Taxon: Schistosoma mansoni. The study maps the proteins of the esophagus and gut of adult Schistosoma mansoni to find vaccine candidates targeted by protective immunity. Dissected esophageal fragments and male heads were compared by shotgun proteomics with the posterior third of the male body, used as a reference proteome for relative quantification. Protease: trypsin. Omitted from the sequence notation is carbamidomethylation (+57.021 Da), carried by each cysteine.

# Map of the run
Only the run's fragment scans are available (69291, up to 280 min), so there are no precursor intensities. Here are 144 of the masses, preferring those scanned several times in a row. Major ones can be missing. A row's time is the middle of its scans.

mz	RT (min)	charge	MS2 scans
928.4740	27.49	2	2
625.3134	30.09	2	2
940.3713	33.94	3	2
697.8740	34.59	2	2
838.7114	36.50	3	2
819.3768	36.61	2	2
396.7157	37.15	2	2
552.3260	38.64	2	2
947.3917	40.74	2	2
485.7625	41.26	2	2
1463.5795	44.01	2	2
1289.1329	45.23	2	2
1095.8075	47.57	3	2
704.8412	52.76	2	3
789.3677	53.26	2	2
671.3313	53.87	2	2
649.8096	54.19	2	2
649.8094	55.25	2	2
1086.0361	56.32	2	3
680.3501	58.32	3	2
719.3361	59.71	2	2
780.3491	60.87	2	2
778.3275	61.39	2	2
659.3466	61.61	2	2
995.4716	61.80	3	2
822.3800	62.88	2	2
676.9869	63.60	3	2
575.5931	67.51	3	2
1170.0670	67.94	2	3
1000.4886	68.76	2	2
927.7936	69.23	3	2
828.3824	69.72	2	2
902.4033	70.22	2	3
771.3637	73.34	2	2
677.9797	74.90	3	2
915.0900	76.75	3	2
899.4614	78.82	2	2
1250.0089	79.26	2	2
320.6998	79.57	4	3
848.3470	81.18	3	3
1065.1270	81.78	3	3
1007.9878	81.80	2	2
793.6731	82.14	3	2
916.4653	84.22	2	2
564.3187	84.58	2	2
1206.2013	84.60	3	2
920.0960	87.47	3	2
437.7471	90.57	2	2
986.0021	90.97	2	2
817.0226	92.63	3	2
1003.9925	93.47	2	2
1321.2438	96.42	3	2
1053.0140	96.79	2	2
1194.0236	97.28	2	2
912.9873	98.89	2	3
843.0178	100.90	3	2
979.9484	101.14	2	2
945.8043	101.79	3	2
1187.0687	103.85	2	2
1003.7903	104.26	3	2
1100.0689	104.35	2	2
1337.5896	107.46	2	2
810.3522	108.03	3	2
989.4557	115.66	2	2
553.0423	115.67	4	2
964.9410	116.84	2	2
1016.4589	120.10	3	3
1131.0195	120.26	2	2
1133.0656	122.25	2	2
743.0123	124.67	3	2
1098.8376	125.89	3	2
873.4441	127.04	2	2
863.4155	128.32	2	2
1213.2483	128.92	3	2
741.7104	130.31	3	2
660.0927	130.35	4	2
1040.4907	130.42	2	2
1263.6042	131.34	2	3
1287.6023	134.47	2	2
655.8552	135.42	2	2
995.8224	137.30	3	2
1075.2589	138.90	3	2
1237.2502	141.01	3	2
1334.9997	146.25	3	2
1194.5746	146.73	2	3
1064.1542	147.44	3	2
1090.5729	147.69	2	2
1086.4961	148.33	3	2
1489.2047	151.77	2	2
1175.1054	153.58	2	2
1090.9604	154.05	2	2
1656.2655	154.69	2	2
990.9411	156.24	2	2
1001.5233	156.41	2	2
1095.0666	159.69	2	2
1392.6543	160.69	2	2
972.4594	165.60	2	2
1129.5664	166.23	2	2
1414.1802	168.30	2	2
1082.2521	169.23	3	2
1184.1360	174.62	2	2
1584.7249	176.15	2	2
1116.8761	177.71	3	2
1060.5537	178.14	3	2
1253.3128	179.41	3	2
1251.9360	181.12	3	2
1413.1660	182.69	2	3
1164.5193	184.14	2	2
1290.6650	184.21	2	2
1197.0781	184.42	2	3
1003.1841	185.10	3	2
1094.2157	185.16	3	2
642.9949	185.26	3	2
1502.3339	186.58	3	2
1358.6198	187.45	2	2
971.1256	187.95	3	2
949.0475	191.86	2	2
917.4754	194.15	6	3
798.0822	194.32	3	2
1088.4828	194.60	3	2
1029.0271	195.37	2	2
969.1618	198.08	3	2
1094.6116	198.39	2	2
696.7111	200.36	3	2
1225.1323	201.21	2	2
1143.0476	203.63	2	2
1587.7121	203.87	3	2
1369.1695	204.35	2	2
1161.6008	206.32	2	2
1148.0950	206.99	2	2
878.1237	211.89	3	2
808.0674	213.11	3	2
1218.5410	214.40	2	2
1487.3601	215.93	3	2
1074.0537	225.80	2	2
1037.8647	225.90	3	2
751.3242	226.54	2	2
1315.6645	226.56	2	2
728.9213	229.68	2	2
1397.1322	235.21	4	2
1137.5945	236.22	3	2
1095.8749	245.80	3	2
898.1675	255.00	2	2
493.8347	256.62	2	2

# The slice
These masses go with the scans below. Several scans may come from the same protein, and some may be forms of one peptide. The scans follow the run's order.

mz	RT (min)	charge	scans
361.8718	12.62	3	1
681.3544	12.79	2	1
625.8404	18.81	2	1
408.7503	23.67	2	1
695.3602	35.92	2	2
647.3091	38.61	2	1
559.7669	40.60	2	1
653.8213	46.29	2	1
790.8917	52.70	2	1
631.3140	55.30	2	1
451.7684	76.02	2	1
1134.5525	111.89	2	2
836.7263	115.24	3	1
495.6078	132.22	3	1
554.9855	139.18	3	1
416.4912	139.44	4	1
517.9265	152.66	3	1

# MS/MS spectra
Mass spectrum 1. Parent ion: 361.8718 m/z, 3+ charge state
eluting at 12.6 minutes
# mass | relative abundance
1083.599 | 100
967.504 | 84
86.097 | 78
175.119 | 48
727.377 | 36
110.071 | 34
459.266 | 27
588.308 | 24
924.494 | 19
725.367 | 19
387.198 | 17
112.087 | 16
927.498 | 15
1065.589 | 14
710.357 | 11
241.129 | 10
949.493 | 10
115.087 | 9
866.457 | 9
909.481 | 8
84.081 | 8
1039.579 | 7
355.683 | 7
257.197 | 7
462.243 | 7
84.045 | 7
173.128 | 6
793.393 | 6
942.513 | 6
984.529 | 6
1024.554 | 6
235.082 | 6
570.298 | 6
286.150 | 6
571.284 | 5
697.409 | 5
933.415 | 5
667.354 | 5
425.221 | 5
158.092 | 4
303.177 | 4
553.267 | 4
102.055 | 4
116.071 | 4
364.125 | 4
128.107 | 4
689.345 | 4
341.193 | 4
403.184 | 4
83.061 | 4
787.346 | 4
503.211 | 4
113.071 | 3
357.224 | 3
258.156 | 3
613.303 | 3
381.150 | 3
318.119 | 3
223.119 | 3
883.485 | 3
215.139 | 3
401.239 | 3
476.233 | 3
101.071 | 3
Peptide: VTRPSRPDR
Chance of being right: 0.99
Source protein: Ribosomal protein L15 (Q15ET9)
Fragment matches: 112.087 -> R-NH3 immonium | 158.092 -> y(1)-NH3 | 173.128 -> a(2) | 175.119 -> y(1) | 341.193 -> internal RPS | 355.683 -> y(6)-NH3++ | 357.224 -> b(3) | 387.198 -> y(3) | 613.303 -> y(5)-NH3 | 697.409 -> b(6) | 710.357 -> y(6)-NH3 | 727.377 -> y(6) | 866.457 -> y(7)-NH3 | 883.485 -> y(7) | 909.481 -> b(8) | 967.504 -> y(8)-NH3 | 984.529 -> y(8) | 1083.599 -> prec

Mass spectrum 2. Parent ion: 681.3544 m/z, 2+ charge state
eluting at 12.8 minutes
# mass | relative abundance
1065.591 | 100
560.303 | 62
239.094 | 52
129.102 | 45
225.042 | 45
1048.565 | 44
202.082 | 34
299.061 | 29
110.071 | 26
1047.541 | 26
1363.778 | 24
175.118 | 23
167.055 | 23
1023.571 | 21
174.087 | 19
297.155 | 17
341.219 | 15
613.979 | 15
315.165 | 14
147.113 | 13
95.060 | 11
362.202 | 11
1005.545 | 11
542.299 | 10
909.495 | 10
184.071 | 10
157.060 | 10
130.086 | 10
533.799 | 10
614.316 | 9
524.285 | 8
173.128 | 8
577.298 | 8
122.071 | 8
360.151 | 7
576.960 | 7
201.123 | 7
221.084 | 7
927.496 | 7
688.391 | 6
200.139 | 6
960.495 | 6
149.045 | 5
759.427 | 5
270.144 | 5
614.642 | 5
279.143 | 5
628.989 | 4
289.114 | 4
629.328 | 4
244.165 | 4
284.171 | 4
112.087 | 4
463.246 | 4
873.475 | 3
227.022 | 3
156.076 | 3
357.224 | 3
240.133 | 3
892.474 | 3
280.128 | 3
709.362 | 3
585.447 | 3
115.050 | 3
Peptide: NSISSNAKPTSQK
Chance of being right: 0.99
Source protein: Microtubule-associated protein RP/EB family member 1 (G4VQH7)
Fragment matches: 129.102 -> y(1)-H2O | 130.086 -> y(1)-NH3 | 147.113 -> y(1) | 174.087 -> a(2) | 184.071 -> b(2)-H2O | 202.082 -> b(2) | 289.114 -> internal SSN | 297.155 -> b(3)-H2O | 315.165 -> b(3) | 360.151 -> internal SSNA | 362.202 -> y(3) | 463.246 -> y(4) | 560.303 -> y(5) | 688.391 -> y(6) | 759.427 -> y(7) | 873.475 -> y(8) | 1047.541 -> y(10)

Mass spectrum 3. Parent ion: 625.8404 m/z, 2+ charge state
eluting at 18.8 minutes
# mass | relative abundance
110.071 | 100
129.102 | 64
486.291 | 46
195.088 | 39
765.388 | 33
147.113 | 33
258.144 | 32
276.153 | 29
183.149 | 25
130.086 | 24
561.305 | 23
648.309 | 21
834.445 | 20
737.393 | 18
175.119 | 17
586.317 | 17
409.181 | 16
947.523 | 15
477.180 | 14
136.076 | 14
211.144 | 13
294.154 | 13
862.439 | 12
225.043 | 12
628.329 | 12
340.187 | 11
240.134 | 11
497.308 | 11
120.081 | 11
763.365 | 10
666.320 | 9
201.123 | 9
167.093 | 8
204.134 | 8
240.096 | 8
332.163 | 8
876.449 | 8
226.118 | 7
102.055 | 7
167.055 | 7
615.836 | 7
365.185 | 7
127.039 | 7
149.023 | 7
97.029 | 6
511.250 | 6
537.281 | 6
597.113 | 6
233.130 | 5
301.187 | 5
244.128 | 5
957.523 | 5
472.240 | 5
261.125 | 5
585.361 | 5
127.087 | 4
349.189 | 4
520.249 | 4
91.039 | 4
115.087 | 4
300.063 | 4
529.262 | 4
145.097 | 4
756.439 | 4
Peptide: HGVDKEVPIEK
Chance of being right: 0.99
Source protein: Microtubule-associated protein RP/EB family member 1 (G4VQH7)
Fragment matches: 102.055 -> E immonium | 110.071 -> H immonium | 129.102 -> y(1)-H2O | 130.086 -> y(1)-NH3 | 147.113 -> y(1) | 167.093 -> a(2) | 183.149 -> internal PI-CO | 195.088 -> b(2) | 211.144 -> internal PI | 244.128 -> internal DK | 258.144 -> y(2)-H2O | 276.153 -> y(2) | 294.154 -> b(3) | 340.187 -> internal PIE | 349.189 -> y(6)-NH3++ | 409.181 -> b(4) | 472.240 -> internal VDKE | 486.291 -> y(4) | 520.249 -> b(5)-NH3 | 537.281 -> b(5) | 585.361 -> y(5) | 648.309 -> b(6)-H2O | 666.320 -> b(6) | 737.393 -> a(7) | 765.388 -> b(7) | 834.445 -> a(8) | 862.439 -> b(8) | 957.523 -> y(8)

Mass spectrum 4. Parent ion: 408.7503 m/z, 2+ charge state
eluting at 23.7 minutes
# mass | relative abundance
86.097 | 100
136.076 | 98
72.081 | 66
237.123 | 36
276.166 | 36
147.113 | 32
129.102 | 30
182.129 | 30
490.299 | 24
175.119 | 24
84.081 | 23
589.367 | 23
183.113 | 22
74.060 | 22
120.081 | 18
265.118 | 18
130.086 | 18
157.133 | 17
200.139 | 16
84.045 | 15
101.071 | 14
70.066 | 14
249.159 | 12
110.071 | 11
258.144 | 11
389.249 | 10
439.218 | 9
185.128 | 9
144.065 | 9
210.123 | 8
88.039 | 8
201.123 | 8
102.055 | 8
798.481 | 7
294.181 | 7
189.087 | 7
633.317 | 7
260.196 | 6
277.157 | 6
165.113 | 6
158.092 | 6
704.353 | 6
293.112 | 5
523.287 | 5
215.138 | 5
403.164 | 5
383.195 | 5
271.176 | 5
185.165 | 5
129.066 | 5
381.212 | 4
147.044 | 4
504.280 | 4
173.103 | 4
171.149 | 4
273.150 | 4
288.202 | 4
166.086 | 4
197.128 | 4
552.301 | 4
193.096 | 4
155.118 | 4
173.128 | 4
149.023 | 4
Peptide: QVVTTLR
Chance of being right: 0.98
Source protein: Microtubule-associated protein RP/EB family member 1 (G4VQH7)
Fragment matches: 72.081 -> V immonium | 74.060 -> T immonium | 84.045 -> Q-NH3 immonium | 86.097 -> L/I immonium | 101.071 -> a(1) | 158.092 -> y(1)-NH3 | 175.119 -> y(1) | 200.139 -> a(2) | 210.123 -> b(2)-H2O | 271.176 -> y(2)-NH3 | 288.202 -> y(2) | 389.249 -> y(3) | 490.299 -> y(4) | 589.367 -> y(5)

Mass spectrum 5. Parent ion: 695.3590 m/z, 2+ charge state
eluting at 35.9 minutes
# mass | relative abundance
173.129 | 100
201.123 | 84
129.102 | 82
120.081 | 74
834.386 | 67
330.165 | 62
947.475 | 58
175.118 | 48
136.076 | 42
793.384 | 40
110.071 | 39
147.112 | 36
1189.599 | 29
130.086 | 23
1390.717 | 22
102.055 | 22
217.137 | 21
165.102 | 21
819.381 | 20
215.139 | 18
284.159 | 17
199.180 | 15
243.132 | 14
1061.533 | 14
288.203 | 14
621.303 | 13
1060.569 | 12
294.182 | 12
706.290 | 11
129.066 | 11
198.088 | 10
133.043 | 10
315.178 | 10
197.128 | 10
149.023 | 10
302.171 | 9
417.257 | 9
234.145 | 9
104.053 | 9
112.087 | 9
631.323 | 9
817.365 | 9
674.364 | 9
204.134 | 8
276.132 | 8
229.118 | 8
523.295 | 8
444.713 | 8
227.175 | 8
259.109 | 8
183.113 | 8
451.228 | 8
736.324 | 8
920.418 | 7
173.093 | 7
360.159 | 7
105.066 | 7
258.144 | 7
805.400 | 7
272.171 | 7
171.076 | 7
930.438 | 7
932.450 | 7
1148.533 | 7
Peptide: SIEIICQENRK
Chance of being right: 0.99
Source protein: Microtubule-associated protein RP/EB family member 1 (G4VQH7)
Fragment matches: 102.055 -> E immonium | 112.087 -> R-NH3 immonium | 129.102 -> y(1)-H2O | 130.086 -> y(1)-NH3 | 133.043 -> C(cam) immonium | 147.112 -> y(1) | 173.129 -> a(2) | 183.113 -> b(2)-H2O | 201.123 -> b(2) | 302.171 -> a(3) | 330.165 -> b(3) | 417.257 -> y(3) | 674.364 -> y(5) | 817.365 -> y(6)-NH3 | 834.386 -> y(6) | 930.438 -> y(7)-NH3 | 947.475 -> y(7) | 1060.569 -> y(8) | 1189.599 -> y(9)

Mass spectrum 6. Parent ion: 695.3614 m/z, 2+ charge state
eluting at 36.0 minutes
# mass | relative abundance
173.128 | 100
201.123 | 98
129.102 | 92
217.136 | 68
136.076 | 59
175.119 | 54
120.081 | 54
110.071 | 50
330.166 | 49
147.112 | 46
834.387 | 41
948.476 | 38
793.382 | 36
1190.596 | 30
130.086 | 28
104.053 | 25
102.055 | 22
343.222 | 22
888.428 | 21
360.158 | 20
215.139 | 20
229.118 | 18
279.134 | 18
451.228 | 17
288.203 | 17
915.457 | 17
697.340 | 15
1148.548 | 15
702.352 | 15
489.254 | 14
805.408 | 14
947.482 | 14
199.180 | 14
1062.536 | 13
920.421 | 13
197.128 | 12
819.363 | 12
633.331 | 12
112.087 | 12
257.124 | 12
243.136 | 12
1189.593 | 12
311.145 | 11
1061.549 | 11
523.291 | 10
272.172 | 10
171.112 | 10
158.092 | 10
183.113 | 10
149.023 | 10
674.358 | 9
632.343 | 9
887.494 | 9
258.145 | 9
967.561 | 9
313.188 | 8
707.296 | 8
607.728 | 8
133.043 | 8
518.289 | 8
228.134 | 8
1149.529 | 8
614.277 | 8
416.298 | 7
The same precursor as scan 5 and at about the same time. Shared peaks include scan 5's b(2), b(3), y(1), y(5), y(6) and y(9).
Peptide: SIEIICQENRK
Chance of being right: 0.99
Source protein: Microtubule-associated protein RP/EB family member 1 (G4VQH7)
Fragment matches: 102.055 -> E immonium | 112.087 -> R-NH3 immonium | 129.102 -> y(1)-H2O | 130.086 -> y(1)-NH3 | 133.043 -> C(cam) immonium | 147.112 -> y(1) | 173.128 -> a(2) | 183.113 -> b(2)-H2O | 201.123 -> b(2) | 330.166 -> b(3) | 674.358 -> y(5) | 834.387 -> y(6) | 1189.593 -> y(9)

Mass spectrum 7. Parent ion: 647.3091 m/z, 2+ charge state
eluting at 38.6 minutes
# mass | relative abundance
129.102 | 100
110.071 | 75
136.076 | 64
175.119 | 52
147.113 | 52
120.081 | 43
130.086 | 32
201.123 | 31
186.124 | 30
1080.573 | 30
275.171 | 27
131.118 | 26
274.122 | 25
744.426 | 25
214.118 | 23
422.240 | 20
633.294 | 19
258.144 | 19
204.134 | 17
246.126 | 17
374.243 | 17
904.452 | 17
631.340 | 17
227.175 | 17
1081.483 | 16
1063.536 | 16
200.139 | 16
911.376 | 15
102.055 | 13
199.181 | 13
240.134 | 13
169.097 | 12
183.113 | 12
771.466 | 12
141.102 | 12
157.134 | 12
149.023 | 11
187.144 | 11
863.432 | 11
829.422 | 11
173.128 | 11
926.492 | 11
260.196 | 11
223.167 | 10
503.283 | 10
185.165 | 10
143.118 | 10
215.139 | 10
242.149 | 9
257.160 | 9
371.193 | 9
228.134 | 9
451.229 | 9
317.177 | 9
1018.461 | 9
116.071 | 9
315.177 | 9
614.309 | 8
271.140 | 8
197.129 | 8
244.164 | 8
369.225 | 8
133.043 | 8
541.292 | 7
Peptide: FKDEFHDSLR
Chance of being right: 0.50
Alternatives: SLNGDKDSNSQK with an M+1 precursor, 0.15
The fragments do not clearly separate these candidates.
Source protein: Peptidyl-prolyl cis-trans isomerase (G4VJM1), if the peptide is right
Fragment matches (top candidate): 102.055 -> E immonium | 110.071 -> H immonium | 120.081 -> F immonium | 175.119 -> y(1) | 1018.461 -> y(8)

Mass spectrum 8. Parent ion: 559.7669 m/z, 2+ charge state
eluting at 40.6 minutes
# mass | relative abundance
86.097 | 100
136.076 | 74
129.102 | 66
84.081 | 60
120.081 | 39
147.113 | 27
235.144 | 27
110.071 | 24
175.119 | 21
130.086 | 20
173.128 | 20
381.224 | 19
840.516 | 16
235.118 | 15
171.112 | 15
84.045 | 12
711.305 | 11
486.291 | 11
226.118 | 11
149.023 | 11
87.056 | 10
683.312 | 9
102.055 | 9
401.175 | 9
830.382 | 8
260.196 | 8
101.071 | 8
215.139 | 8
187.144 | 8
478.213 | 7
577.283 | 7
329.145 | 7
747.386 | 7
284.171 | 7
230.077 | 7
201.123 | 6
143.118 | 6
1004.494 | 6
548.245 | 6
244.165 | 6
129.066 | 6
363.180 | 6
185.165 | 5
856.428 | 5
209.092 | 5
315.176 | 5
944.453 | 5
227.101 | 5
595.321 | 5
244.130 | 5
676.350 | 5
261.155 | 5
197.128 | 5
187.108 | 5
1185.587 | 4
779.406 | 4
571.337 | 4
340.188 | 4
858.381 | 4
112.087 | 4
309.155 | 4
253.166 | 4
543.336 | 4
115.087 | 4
Peptide: ERDFYFNK
Chance of being right: 0.98
Source protein: Microtubule-associated protein RP/EB family member 1 (G4VQH7)
Fragment matches: 84.045 -> E-H2O immonium | 84.081 -> K-NH3 immonium | 87.056 -> N immonium | 102.055 -> a(1) | 112.087 -> R-NH3 immonium | 120.081 -> F immonium | 129.102 -> y(1)-H2O | 130.086 -> y(1)-NH3 | 136.076 -> Y immonium | 147.113 -> y(1) | 244.130 -> y(2)-NH3 | 261.155 -> y(2) | 401.175 -> b(3) | 548.245 -> b(4) | 683.312 -> a(5) | 711.305 -> b(5) | 830.382 -> a(6) | 858.381 -> b(6)

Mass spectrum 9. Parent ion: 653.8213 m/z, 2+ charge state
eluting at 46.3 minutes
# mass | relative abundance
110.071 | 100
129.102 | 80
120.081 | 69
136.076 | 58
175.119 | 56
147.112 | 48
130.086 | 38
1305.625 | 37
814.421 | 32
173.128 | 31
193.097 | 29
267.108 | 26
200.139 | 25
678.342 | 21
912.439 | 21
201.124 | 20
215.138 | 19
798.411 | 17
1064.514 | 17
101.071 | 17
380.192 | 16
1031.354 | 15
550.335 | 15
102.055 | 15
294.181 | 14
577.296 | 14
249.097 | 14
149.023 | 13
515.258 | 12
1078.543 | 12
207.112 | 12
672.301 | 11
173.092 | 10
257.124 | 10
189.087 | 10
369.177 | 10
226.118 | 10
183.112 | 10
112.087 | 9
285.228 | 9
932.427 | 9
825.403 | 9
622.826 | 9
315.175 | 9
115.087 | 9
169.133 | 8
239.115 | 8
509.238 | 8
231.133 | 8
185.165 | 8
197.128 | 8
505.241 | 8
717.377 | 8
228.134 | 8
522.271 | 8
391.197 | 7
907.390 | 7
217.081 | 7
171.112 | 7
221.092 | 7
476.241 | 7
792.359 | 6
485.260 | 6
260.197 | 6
Peptide: LEHEYINNFK
Chance of being right: 0.90
Source protein: Microtubule-associated protein RP/EB family member 1 (G4VQH7)
Fragment matches: 102.055 -> E immonium | 110.071 -> H immonium | 120.081 -> F immonium | 129.102 -> y(1)-H2O | 130.086 -> y(1)-NH3 | 136.076 -> Y immonium | 147.112 -> y(1) | 215.138 -> a(2) | 294.181 -> y(2) | 380.192 -> b(3) | 391.197 -> y(3)-NH3 | 505.241 -> y(4)-NH3 | 509.238 -> b(4) | 522.271 -> y(4) | 672.301 -> b(5) | 798.411 -> y(6) | 1064.514 -> y(8)

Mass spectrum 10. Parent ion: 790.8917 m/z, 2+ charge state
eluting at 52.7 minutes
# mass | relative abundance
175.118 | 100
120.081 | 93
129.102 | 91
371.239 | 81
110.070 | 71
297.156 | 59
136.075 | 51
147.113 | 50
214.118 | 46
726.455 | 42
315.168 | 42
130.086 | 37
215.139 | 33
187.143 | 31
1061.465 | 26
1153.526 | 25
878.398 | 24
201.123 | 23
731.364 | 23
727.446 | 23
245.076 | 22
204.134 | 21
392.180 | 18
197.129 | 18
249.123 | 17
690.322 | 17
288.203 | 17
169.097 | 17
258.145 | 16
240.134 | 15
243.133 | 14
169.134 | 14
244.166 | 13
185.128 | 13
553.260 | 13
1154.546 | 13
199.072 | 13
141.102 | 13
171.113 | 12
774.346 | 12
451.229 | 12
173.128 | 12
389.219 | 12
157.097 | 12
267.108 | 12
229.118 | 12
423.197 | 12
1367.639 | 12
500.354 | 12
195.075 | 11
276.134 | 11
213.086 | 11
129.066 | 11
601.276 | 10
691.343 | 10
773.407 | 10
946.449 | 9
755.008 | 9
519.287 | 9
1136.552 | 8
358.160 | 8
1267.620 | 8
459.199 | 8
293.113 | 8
Peptide: NVTIFQSTHENYK
Chance of being right: 0.99
Source protein: ATP synthase mitochondrial F1 complex assembly factor 2 (A0A5K4FBB9)
Fragment matches: 110.070 -> H immonium | 120.081 -> F immonium | 129.102 -> y(1)-H2O | 130.086 -> y(1)-NH3 | 136.075 -> Y immonium | 147.113 -> y(1) | 214.118 -> b(2) | 297.156 -> b(3)-H2O | 315.168 -> b(3) | 389.219 -> internal IFQ | 553.260 -> y(4) | 690.322 -> y(5) | 774.346 -> y(6)-NH3 | 878.398 -> y(7) | 1153.526 -> y(9)

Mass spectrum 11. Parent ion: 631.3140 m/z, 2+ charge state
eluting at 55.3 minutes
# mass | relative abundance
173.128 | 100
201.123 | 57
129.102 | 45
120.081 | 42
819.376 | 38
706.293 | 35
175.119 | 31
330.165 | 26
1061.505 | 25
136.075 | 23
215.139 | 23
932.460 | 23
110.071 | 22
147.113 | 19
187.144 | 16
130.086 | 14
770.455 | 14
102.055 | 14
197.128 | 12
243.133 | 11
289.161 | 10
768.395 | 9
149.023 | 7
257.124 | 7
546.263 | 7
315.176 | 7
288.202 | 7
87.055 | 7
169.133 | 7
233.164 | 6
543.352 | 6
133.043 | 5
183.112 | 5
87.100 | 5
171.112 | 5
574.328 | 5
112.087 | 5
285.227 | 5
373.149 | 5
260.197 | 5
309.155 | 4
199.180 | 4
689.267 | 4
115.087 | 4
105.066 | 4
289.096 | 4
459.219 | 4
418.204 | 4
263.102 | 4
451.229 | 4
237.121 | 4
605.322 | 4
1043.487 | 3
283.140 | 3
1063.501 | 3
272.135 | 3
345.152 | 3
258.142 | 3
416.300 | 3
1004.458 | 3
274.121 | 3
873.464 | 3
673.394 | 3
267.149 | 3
Compared with scan 5, the neutral mass is about 128.09 Da lighter. The peaks in common include that scan's b(2) and b(3). Moved by the same mass: scan 5's y(3) to 289.161 (y(2) here), y(5) to 546.263 (y(4) here), y(6) to 706.293 (y(5) here), y(7) to 819.376 (y(6) here), y(8) to 932.460 (y(7) here).
Peptide: SIEIICQENR
Chance of being right: 0.99
Source protein: Microtubule-associated protein RP/EB family member 1 (G4VQH7)
Fragment matches: 87.055 -> N immonium | 102.055 -> E immonium | 112.087 -> R-NH3 immonium | 133.043 -> C(cam) immonium | 173.128 -> a(2) | 175.119 -> y(1) | 183.112 -> b(2)-H2O | 201.123 -> b(2) | 215.139 -> internal IE-CO | 243.133 -> internal IE | 272.135 -> y(2)-NH3 | 274.121 -> internal IC | 289.096 -> internal CQ | 289.161 -> y(2) | 330.165 -> b(3) | 418.204 -> y(3) | 546.263 -> y(4) | 689.267 -> y(5)-NH3 | 706.293 -> y(5) | 819.376 -> y(6) | 932.460 -> y(7) | 1043.487 -> y(8)-H2O | 1061.505 -> y(8)

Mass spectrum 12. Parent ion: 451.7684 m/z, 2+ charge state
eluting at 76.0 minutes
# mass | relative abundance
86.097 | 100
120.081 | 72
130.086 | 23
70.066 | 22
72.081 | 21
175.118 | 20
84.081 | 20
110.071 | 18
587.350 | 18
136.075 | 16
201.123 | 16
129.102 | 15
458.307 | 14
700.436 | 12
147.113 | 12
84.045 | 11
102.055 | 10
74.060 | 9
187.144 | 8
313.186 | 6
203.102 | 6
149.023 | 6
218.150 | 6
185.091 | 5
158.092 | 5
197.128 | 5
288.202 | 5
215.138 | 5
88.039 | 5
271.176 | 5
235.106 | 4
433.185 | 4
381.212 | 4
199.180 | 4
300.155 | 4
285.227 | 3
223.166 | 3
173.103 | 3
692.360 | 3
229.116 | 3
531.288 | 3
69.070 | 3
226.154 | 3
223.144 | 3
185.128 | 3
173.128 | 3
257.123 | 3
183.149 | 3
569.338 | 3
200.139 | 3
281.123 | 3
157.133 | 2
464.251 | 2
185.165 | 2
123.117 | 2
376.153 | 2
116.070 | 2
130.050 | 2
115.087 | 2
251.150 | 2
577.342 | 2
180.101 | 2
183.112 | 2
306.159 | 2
Peptide: TTIEGLLR
Chance of being right: 0.99
Source protein: Microtubule-associated protein RP/EB family member 1 (G4VQH7)
Fragment matches: 74.060 -> a(1) | 84.045 -> E-H2O immonium | 86.097 -> L/I immonium | 102.055 -> E immonium | 158.092 -> y(1)-NH3 | 175.118 -> y(1) | 185.091 -> b(2)-H2O | 203.102 -> b(2) | 271.176 -> y(2)-NH3 | 288.202 -> y(2) | 300.155 -> internal IEG | 458.307 -> y(4) | 569.338 -> y(5)-H2O | 587.350 -> y(5) | 700.436 -> y(6)

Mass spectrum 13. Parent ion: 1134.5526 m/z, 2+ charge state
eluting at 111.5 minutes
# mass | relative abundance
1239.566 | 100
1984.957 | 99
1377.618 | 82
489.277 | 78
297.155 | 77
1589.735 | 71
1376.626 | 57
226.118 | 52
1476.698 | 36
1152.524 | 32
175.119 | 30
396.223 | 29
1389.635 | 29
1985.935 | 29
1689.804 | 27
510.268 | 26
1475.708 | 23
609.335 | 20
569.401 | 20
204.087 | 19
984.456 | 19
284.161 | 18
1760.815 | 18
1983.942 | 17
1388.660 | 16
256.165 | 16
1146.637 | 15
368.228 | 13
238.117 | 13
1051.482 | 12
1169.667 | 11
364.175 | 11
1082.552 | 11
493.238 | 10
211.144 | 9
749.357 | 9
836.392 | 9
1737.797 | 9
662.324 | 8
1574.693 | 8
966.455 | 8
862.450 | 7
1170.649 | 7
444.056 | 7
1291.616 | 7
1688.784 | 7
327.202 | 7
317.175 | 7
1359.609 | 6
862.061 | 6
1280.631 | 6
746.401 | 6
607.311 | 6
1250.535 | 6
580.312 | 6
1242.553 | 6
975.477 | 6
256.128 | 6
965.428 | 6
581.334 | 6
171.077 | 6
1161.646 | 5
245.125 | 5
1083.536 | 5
Peptide: [+42.0106]-AGIPQAVNVHSTSQMTDNLSR
Chance of being right: 0.99
Source protein: Microtubule-associated protein RP/EB family member 1 (G4VQH7)
Fragment matches: 171.077 -> b(2) | 175.119 -> y(1) | 211.144 -> internal IP | 226.118 -> internal PQ | 245.125 -> y(2)-NH3 | 256.165 -> a(3) | 284.161 -> b(3) | 297.155 -> internal PQA | 396.223 -> internal GIPQ | 489.277 -> y(4) | 510.268 -> internal PQAVN | 580.312 -> b(6) | 609.335 -> internal PQAVNV | 836.392 -> y(7) | 984.456 -> y(18)-NH3++ | 1051.482 -> y(9) | 1152.524 -> y(10) | 1239.566 -> y(11) | 1359.609 -> y(12)-NH3 | 1376.626 -> y(12) | 1377.618 -> y(12) isotope | 1475.708 -> y(13) | 1589.735 -> y(14) | 1688.784 -> y(15) | 1984.957 -> y(18)

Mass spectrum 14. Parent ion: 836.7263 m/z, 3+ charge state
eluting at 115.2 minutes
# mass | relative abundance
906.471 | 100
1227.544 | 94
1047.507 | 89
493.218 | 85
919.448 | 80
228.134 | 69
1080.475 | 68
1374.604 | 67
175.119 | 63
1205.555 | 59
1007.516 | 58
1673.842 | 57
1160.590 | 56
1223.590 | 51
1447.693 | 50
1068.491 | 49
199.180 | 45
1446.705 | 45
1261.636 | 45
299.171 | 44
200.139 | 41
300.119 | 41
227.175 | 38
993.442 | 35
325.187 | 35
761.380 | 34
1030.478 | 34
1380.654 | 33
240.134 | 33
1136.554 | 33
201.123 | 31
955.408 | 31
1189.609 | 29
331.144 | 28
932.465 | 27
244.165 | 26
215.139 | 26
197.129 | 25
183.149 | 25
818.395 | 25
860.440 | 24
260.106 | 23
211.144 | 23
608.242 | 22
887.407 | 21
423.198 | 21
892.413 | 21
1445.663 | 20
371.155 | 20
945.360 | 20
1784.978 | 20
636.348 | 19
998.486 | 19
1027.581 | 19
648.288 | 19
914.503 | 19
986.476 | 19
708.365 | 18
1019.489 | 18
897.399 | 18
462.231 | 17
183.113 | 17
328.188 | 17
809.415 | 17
Peptide: YDQHSADQLNLSETPTEYLQR
Chance of being right: 0.90
Source protein: ATP-binding cassette sub-family F member 1 (C4QJ35)
Fragment matches: 175.119 -> y(1) | 708.365 -> y(5) | 809.415 -> y(6) | 906.471 -> y(7) | 945.360 -> b(8) | 1007.516 -> y(8) | 1136.554 -> y(9) | 1223.590 -> y(10) | 1673.842 -> y(14)-H2O

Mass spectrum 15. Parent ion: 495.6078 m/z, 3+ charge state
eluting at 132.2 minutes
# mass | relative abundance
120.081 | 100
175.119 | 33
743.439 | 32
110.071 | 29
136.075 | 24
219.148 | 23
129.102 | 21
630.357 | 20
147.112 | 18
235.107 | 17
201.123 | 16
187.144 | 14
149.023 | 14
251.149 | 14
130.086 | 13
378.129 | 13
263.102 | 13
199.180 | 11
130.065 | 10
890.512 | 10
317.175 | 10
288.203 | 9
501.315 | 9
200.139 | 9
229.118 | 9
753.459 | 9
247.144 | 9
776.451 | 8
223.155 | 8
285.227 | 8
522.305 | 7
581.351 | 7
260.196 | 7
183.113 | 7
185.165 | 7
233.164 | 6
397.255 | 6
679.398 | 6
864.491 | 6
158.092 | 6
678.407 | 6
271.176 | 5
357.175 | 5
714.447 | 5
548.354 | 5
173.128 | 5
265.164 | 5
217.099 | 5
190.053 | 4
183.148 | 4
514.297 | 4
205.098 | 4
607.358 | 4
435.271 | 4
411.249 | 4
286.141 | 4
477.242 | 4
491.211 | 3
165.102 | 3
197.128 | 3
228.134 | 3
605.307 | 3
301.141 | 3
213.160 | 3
Peptide: IDFDLQGSVLHLK
Chance of being right: 0.99
Source protein: Protein pelota homolog (A0A5K4FDV2)
Fragment matches: 110.071 -> H immonium | 120.081 -> F immonium | 129.102 -> y(1)-H2O | 130.086 -> y(1)-NH3 | 147.112 -> y(1) | 201.123 -> a(2) | 229.118 -> b(2) | 260.196 -> y(2) | 357.175 -> internal DLQ | 378.129 -> internal DFD | 397.255 -> y(3) | 491.211 -> b(4) | 753.459 -> y(7) | 864.491 -> y(8)-NH3
Probable co-eluting peptide: VFLENVIR (2+), giving 175.119 -> y(1) | 247.144 -> b(2) | 288.203 -> y(2) | 501.315 -> y(4) | 630.357 -> y(5) | 743.439 -> y(6) | 890.512 -> y(7)

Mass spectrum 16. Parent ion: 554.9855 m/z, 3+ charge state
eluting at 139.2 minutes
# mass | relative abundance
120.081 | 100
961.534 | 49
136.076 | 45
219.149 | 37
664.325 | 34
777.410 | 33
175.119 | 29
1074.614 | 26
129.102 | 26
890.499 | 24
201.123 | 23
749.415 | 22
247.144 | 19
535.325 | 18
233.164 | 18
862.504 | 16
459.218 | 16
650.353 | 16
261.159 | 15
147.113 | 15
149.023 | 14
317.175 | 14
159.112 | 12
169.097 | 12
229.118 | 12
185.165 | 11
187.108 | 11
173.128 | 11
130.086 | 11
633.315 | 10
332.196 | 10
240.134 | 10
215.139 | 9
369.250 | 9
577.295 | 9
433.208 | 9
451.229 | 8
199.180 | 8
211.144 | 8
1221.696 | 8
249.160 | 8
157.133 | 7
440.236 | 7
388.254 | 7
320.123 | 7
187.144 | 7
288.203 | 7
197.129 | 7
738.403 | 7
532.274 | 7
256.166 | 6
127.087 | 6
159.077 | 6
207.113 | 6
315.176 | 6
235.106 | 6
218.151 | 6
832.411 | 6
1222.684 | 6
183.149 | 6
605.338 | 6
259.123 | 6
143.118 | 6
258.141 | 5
Peptide: VSAALFLALLSHHQR
Chance of being right: 0.99
Source protein: ATP synthase mitochondrial F1 complex assembly factor 2 (A0A5K4FBB9)
Fragment matches: 120.081 -> F immonium | 159.112 -> a(2) | 169.097 -> b(2)-H2O | 175.119 -> y(1) | 187.108 -> b(2) | 240.134 -> b(3)-H2O | 256.166 -> internal AAL | 258.141 -> b(3) | 332.196 -> internal ALF | 440.236 -> y(3) | 577.295 -> y(4) | 664.325 -> y(5) | 777.410 -> y(6) | 890.499 -> y(7) | 961.534 -> y(8) | 1074.614 -> y(9) | 1221.696 -> y(10)
Probable co-eluting peptide: VFIVDFGLAK (2+), giving 147.113 -> y(1) | 218.151 -> y(2) | 247.144 -> b(2) | 388.254 -> y(4) | 535.325 -> y(5) | 650.353 -> y(6) | 749.415 -> y(7) | 862.504 -> y(8)

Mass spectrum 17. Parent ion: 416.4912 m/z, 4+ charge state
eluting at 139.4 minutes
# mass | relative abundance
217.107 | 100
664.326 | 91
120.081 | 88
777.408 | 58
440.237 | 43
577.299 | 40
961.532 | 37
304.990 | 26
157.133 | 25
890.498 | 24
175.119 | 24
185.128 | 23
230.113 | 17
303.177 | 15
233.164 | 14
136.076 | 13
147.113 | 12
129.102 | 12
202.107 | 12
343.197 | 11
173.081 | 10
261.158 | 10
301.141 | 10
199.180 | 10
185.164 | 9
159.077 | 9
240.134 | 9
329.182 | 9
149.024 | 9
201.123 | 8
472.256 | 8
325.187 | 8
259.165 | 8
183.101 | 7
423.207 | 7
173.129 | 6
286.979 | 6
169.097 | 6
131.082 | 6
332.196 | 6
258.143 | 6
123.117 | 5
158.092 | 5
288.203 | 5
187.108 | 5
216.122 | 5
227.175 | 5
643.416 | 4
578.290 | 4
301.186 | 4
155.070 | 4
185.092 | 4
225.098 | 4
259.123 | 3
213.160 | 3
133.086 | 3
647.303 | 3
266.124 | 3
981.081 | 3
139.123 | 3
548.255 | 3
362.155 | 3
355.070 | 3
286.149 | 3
The same neutral mass as scan 16, in a different charge state and at about the same time. Shared peaks include scan 16's b(3), y(1), y(3), y(4), y(5), y(6), y(7) and y(8).
Peptide: VSAALFLALLSHHQR
Chance of being right: 0.99
Source protein: ATP synthase mitochondrial F1 complex assembly factor 2 (A0A5K4FBB9)
Fragment matches: 120.081 -> F immonium | 131.082 -> internal SA-CO | 157.133 -> internal AL-CO | 158.092 -> y(1)-NH3 | 159.077 -> internal SA | 169.097 -> b(2)-H2O | 173.129 -> internal LS-CO | 175.119 -> y(1) | 185.128 -> internal AL | 187.108 -> b(2) | 199.180 -> internal LL-CO | 201.123 -> internal LS | 225.098 -> internal SH | 227.175 -> internal LL | 230.113 -> internal SAA | 233.164 -> internal LF-CO | 240.134 -> b(3)-H2O | 258.143 -> b(3) | 261.158 -> internal LF | 266.124 -> internal HQ | 286.149 -> y(2)-NH3 | 301.186 -> a(4) | 303.177 -> y(2) | 329.182 -> b(4) | 332.196 -> internal ALF | 343.197 -> internal SAAL | 362.155 -> internal SHH | 423.207 -> y(3)-NH3 | 440.237 -> y(3) | 577.299 -> y(4) | 647.303 -> y(5)-NH3 | 664.326 -> y(5) | 777.408 -> y(6) | 890.498 -> y(7) | 961.532 -> y(8)

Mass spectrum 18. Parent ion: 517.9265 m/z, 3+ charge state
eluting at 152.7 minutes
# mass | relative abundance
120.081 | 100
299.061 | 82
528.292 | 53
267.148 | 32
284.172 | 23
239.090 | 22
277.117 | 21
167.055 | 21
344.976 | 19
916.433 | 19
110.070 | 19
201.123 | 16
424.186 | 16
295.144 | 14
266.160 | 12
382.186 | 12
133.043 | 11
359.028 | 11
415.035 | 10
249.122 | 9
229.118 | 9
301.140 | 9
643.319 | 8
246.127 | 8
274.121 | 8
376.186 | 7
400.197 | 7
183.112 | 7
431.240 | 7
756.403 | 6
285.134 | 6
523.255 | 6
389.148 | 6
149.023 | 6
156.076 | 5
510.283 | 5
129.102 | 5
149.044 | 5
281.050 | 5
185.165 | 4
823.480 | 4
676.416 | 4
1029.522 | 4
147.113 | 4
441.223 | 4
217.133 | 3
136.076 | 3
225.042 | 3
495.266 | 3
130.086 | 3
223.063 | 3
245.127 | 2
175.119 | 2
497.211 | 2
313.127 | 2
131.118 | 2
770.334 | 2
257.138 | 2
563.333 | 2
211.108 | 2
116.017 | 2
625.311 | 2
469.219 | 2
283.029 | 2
Peptide: FFEVICIDPFHK
Chance of being right: 0.99
Source protein: Ribosomal protein L15 (Q15ET9)
Fragment matches: 110.070 -> H immonium | 120.081 -> F immonium | 129.102 -> y(1)-H2O | 130.086 -> y(1)-NH3 | 133.043 -> C(cam) immonium | 147.113 -> y(1) | 201.123 -> internal EV-CO | 211.108 -> internal EV-H2O | 217.133 -> internal PF-CO | 229.118 -> internal EV | 245.127 -> internal PF | 246.127 -> internal IC-CO | 249.122 -> internal FE-CO | 257.138 -> internal FH-CO | 266.160 -> y(2)-H2O | 267.148 -> a(2) | 274.121 -> internal IC | 277.117 -> internal FE | 284.172 -> y(2) | 285.134 -> internal FH | 295.144 -> b(2) | 376.186 -> internal FEV | 382.186 -> internal PFH | 389.148 -> internal CID | 424.186 -> b(3) | 431.240 -> y(3) | 497.211 -> internal DPFH | 510.283 -> y(4)-H2O | 523.255 -> b(4) | 528.292 -> y(4) | 625.311 -> y(5)-H2O | 643.319 -> y(5) | 756.403 -> y(6) | 916.433 -> y(7) | 1029.522 -> y(8)

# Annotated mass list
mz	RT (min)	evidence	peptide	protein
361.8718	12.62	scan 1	VTRPSRPDR	Ribosomal protein L15 (Q15ET9)
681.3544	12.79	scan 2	NSISSNAKPTSQK	Microtubule-associated protein RP/EB family member 1 (G4VQH7)
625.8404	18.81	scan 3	HGVDKEVPIEK	Microtubule-associated protein RP/EB family member 1 (G4VQH7)
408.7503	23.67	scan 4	QVVTTLR	Microtubule-associated protein RP/EB family member 1 (G4VQH7)
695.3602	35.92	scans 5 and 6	SIEIICQENRK	Microtubule-associated protein RP/EB family member 1 (G4VQH7)
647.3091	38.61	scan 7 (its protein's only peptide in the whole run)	FKDEFHDSLR (only a guess)	Peptidyl-prolyl cis-trans isomerase (G4VJM1), if the peptide is right (rests on one peptide)
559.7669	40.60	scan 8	ERDFYFNK	Microtubule-associated protein RP/EB family member 1 (G4VQH7)
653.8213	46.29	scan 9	LEHEYINNFK	Microtubule-associated protein RP/EB family member 1 (G4VQH7)
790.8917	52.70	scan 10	NVTIFQSTHENYK	ATP synthase mitochondrial F1 complex assembly factor 2 (A0A5K4FBB9)
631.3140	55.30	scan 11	SIEIICQENR	Microtubule-associated protein RP/EB family member 1 (G4VQH7)
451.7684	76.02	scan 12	TTIEGLLR	Microtubule-associated protein RP/EB family member 1 (G4VQH7)
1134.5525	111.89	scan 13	[+42.0106]-AGIPQAVNVHSTSQMTDNLSR	Microtubule-associated protein RP/EB family member 1 (G4VQH7)
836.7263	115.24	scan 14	YDQHSADQLNLSETPTEYLQR	ATP-binding cassette sub-family F member 1 (C4QJ35)
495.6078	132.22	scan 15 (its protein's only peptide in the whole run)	IDFDLQGSVLHLK	Protein pelota homolog (A0A5K4FDV2) (rests on one peptide)
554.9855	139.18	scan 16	VSAALFLALLSHHQR	ATP synthase mitochondrial F1 complex assembly factor 2 (A0A5K4FBB9)
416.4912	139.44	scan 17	VSAALFLALLSHHQR	ATP synthase mitochondrial F1 complex assembly factor 2 (A0A5K4FBB9)
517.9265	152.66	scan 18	FFEVICIDPFHK	Ribosomal protein L15 (Q15ET9)

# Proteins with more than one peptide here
- Scans 1 and 18: 2 peptides of Ribosomal protein L15 (Q15ET9). These scans cover residues 39-47 and 129-140 of its 237 residues.
- Scans 2, 3, 4, 5, 6, 8, 9, 11, 12 and 13: 9 peptides of Microtubule-associated protein RP/EB family member 1 (G4VQH7). These scans cover residues 2-22, 72-81, 90-100, 157-176, 219-234 and 237-247 of its 276 residues.
- Scans 10, 16 and 17: 2 peptides of ATP synthase mitochondrial F1 complex assembly factor 2 (A0A5K4FBB9). These scans cover residues 33-45 and 253-267 of its 276 residues.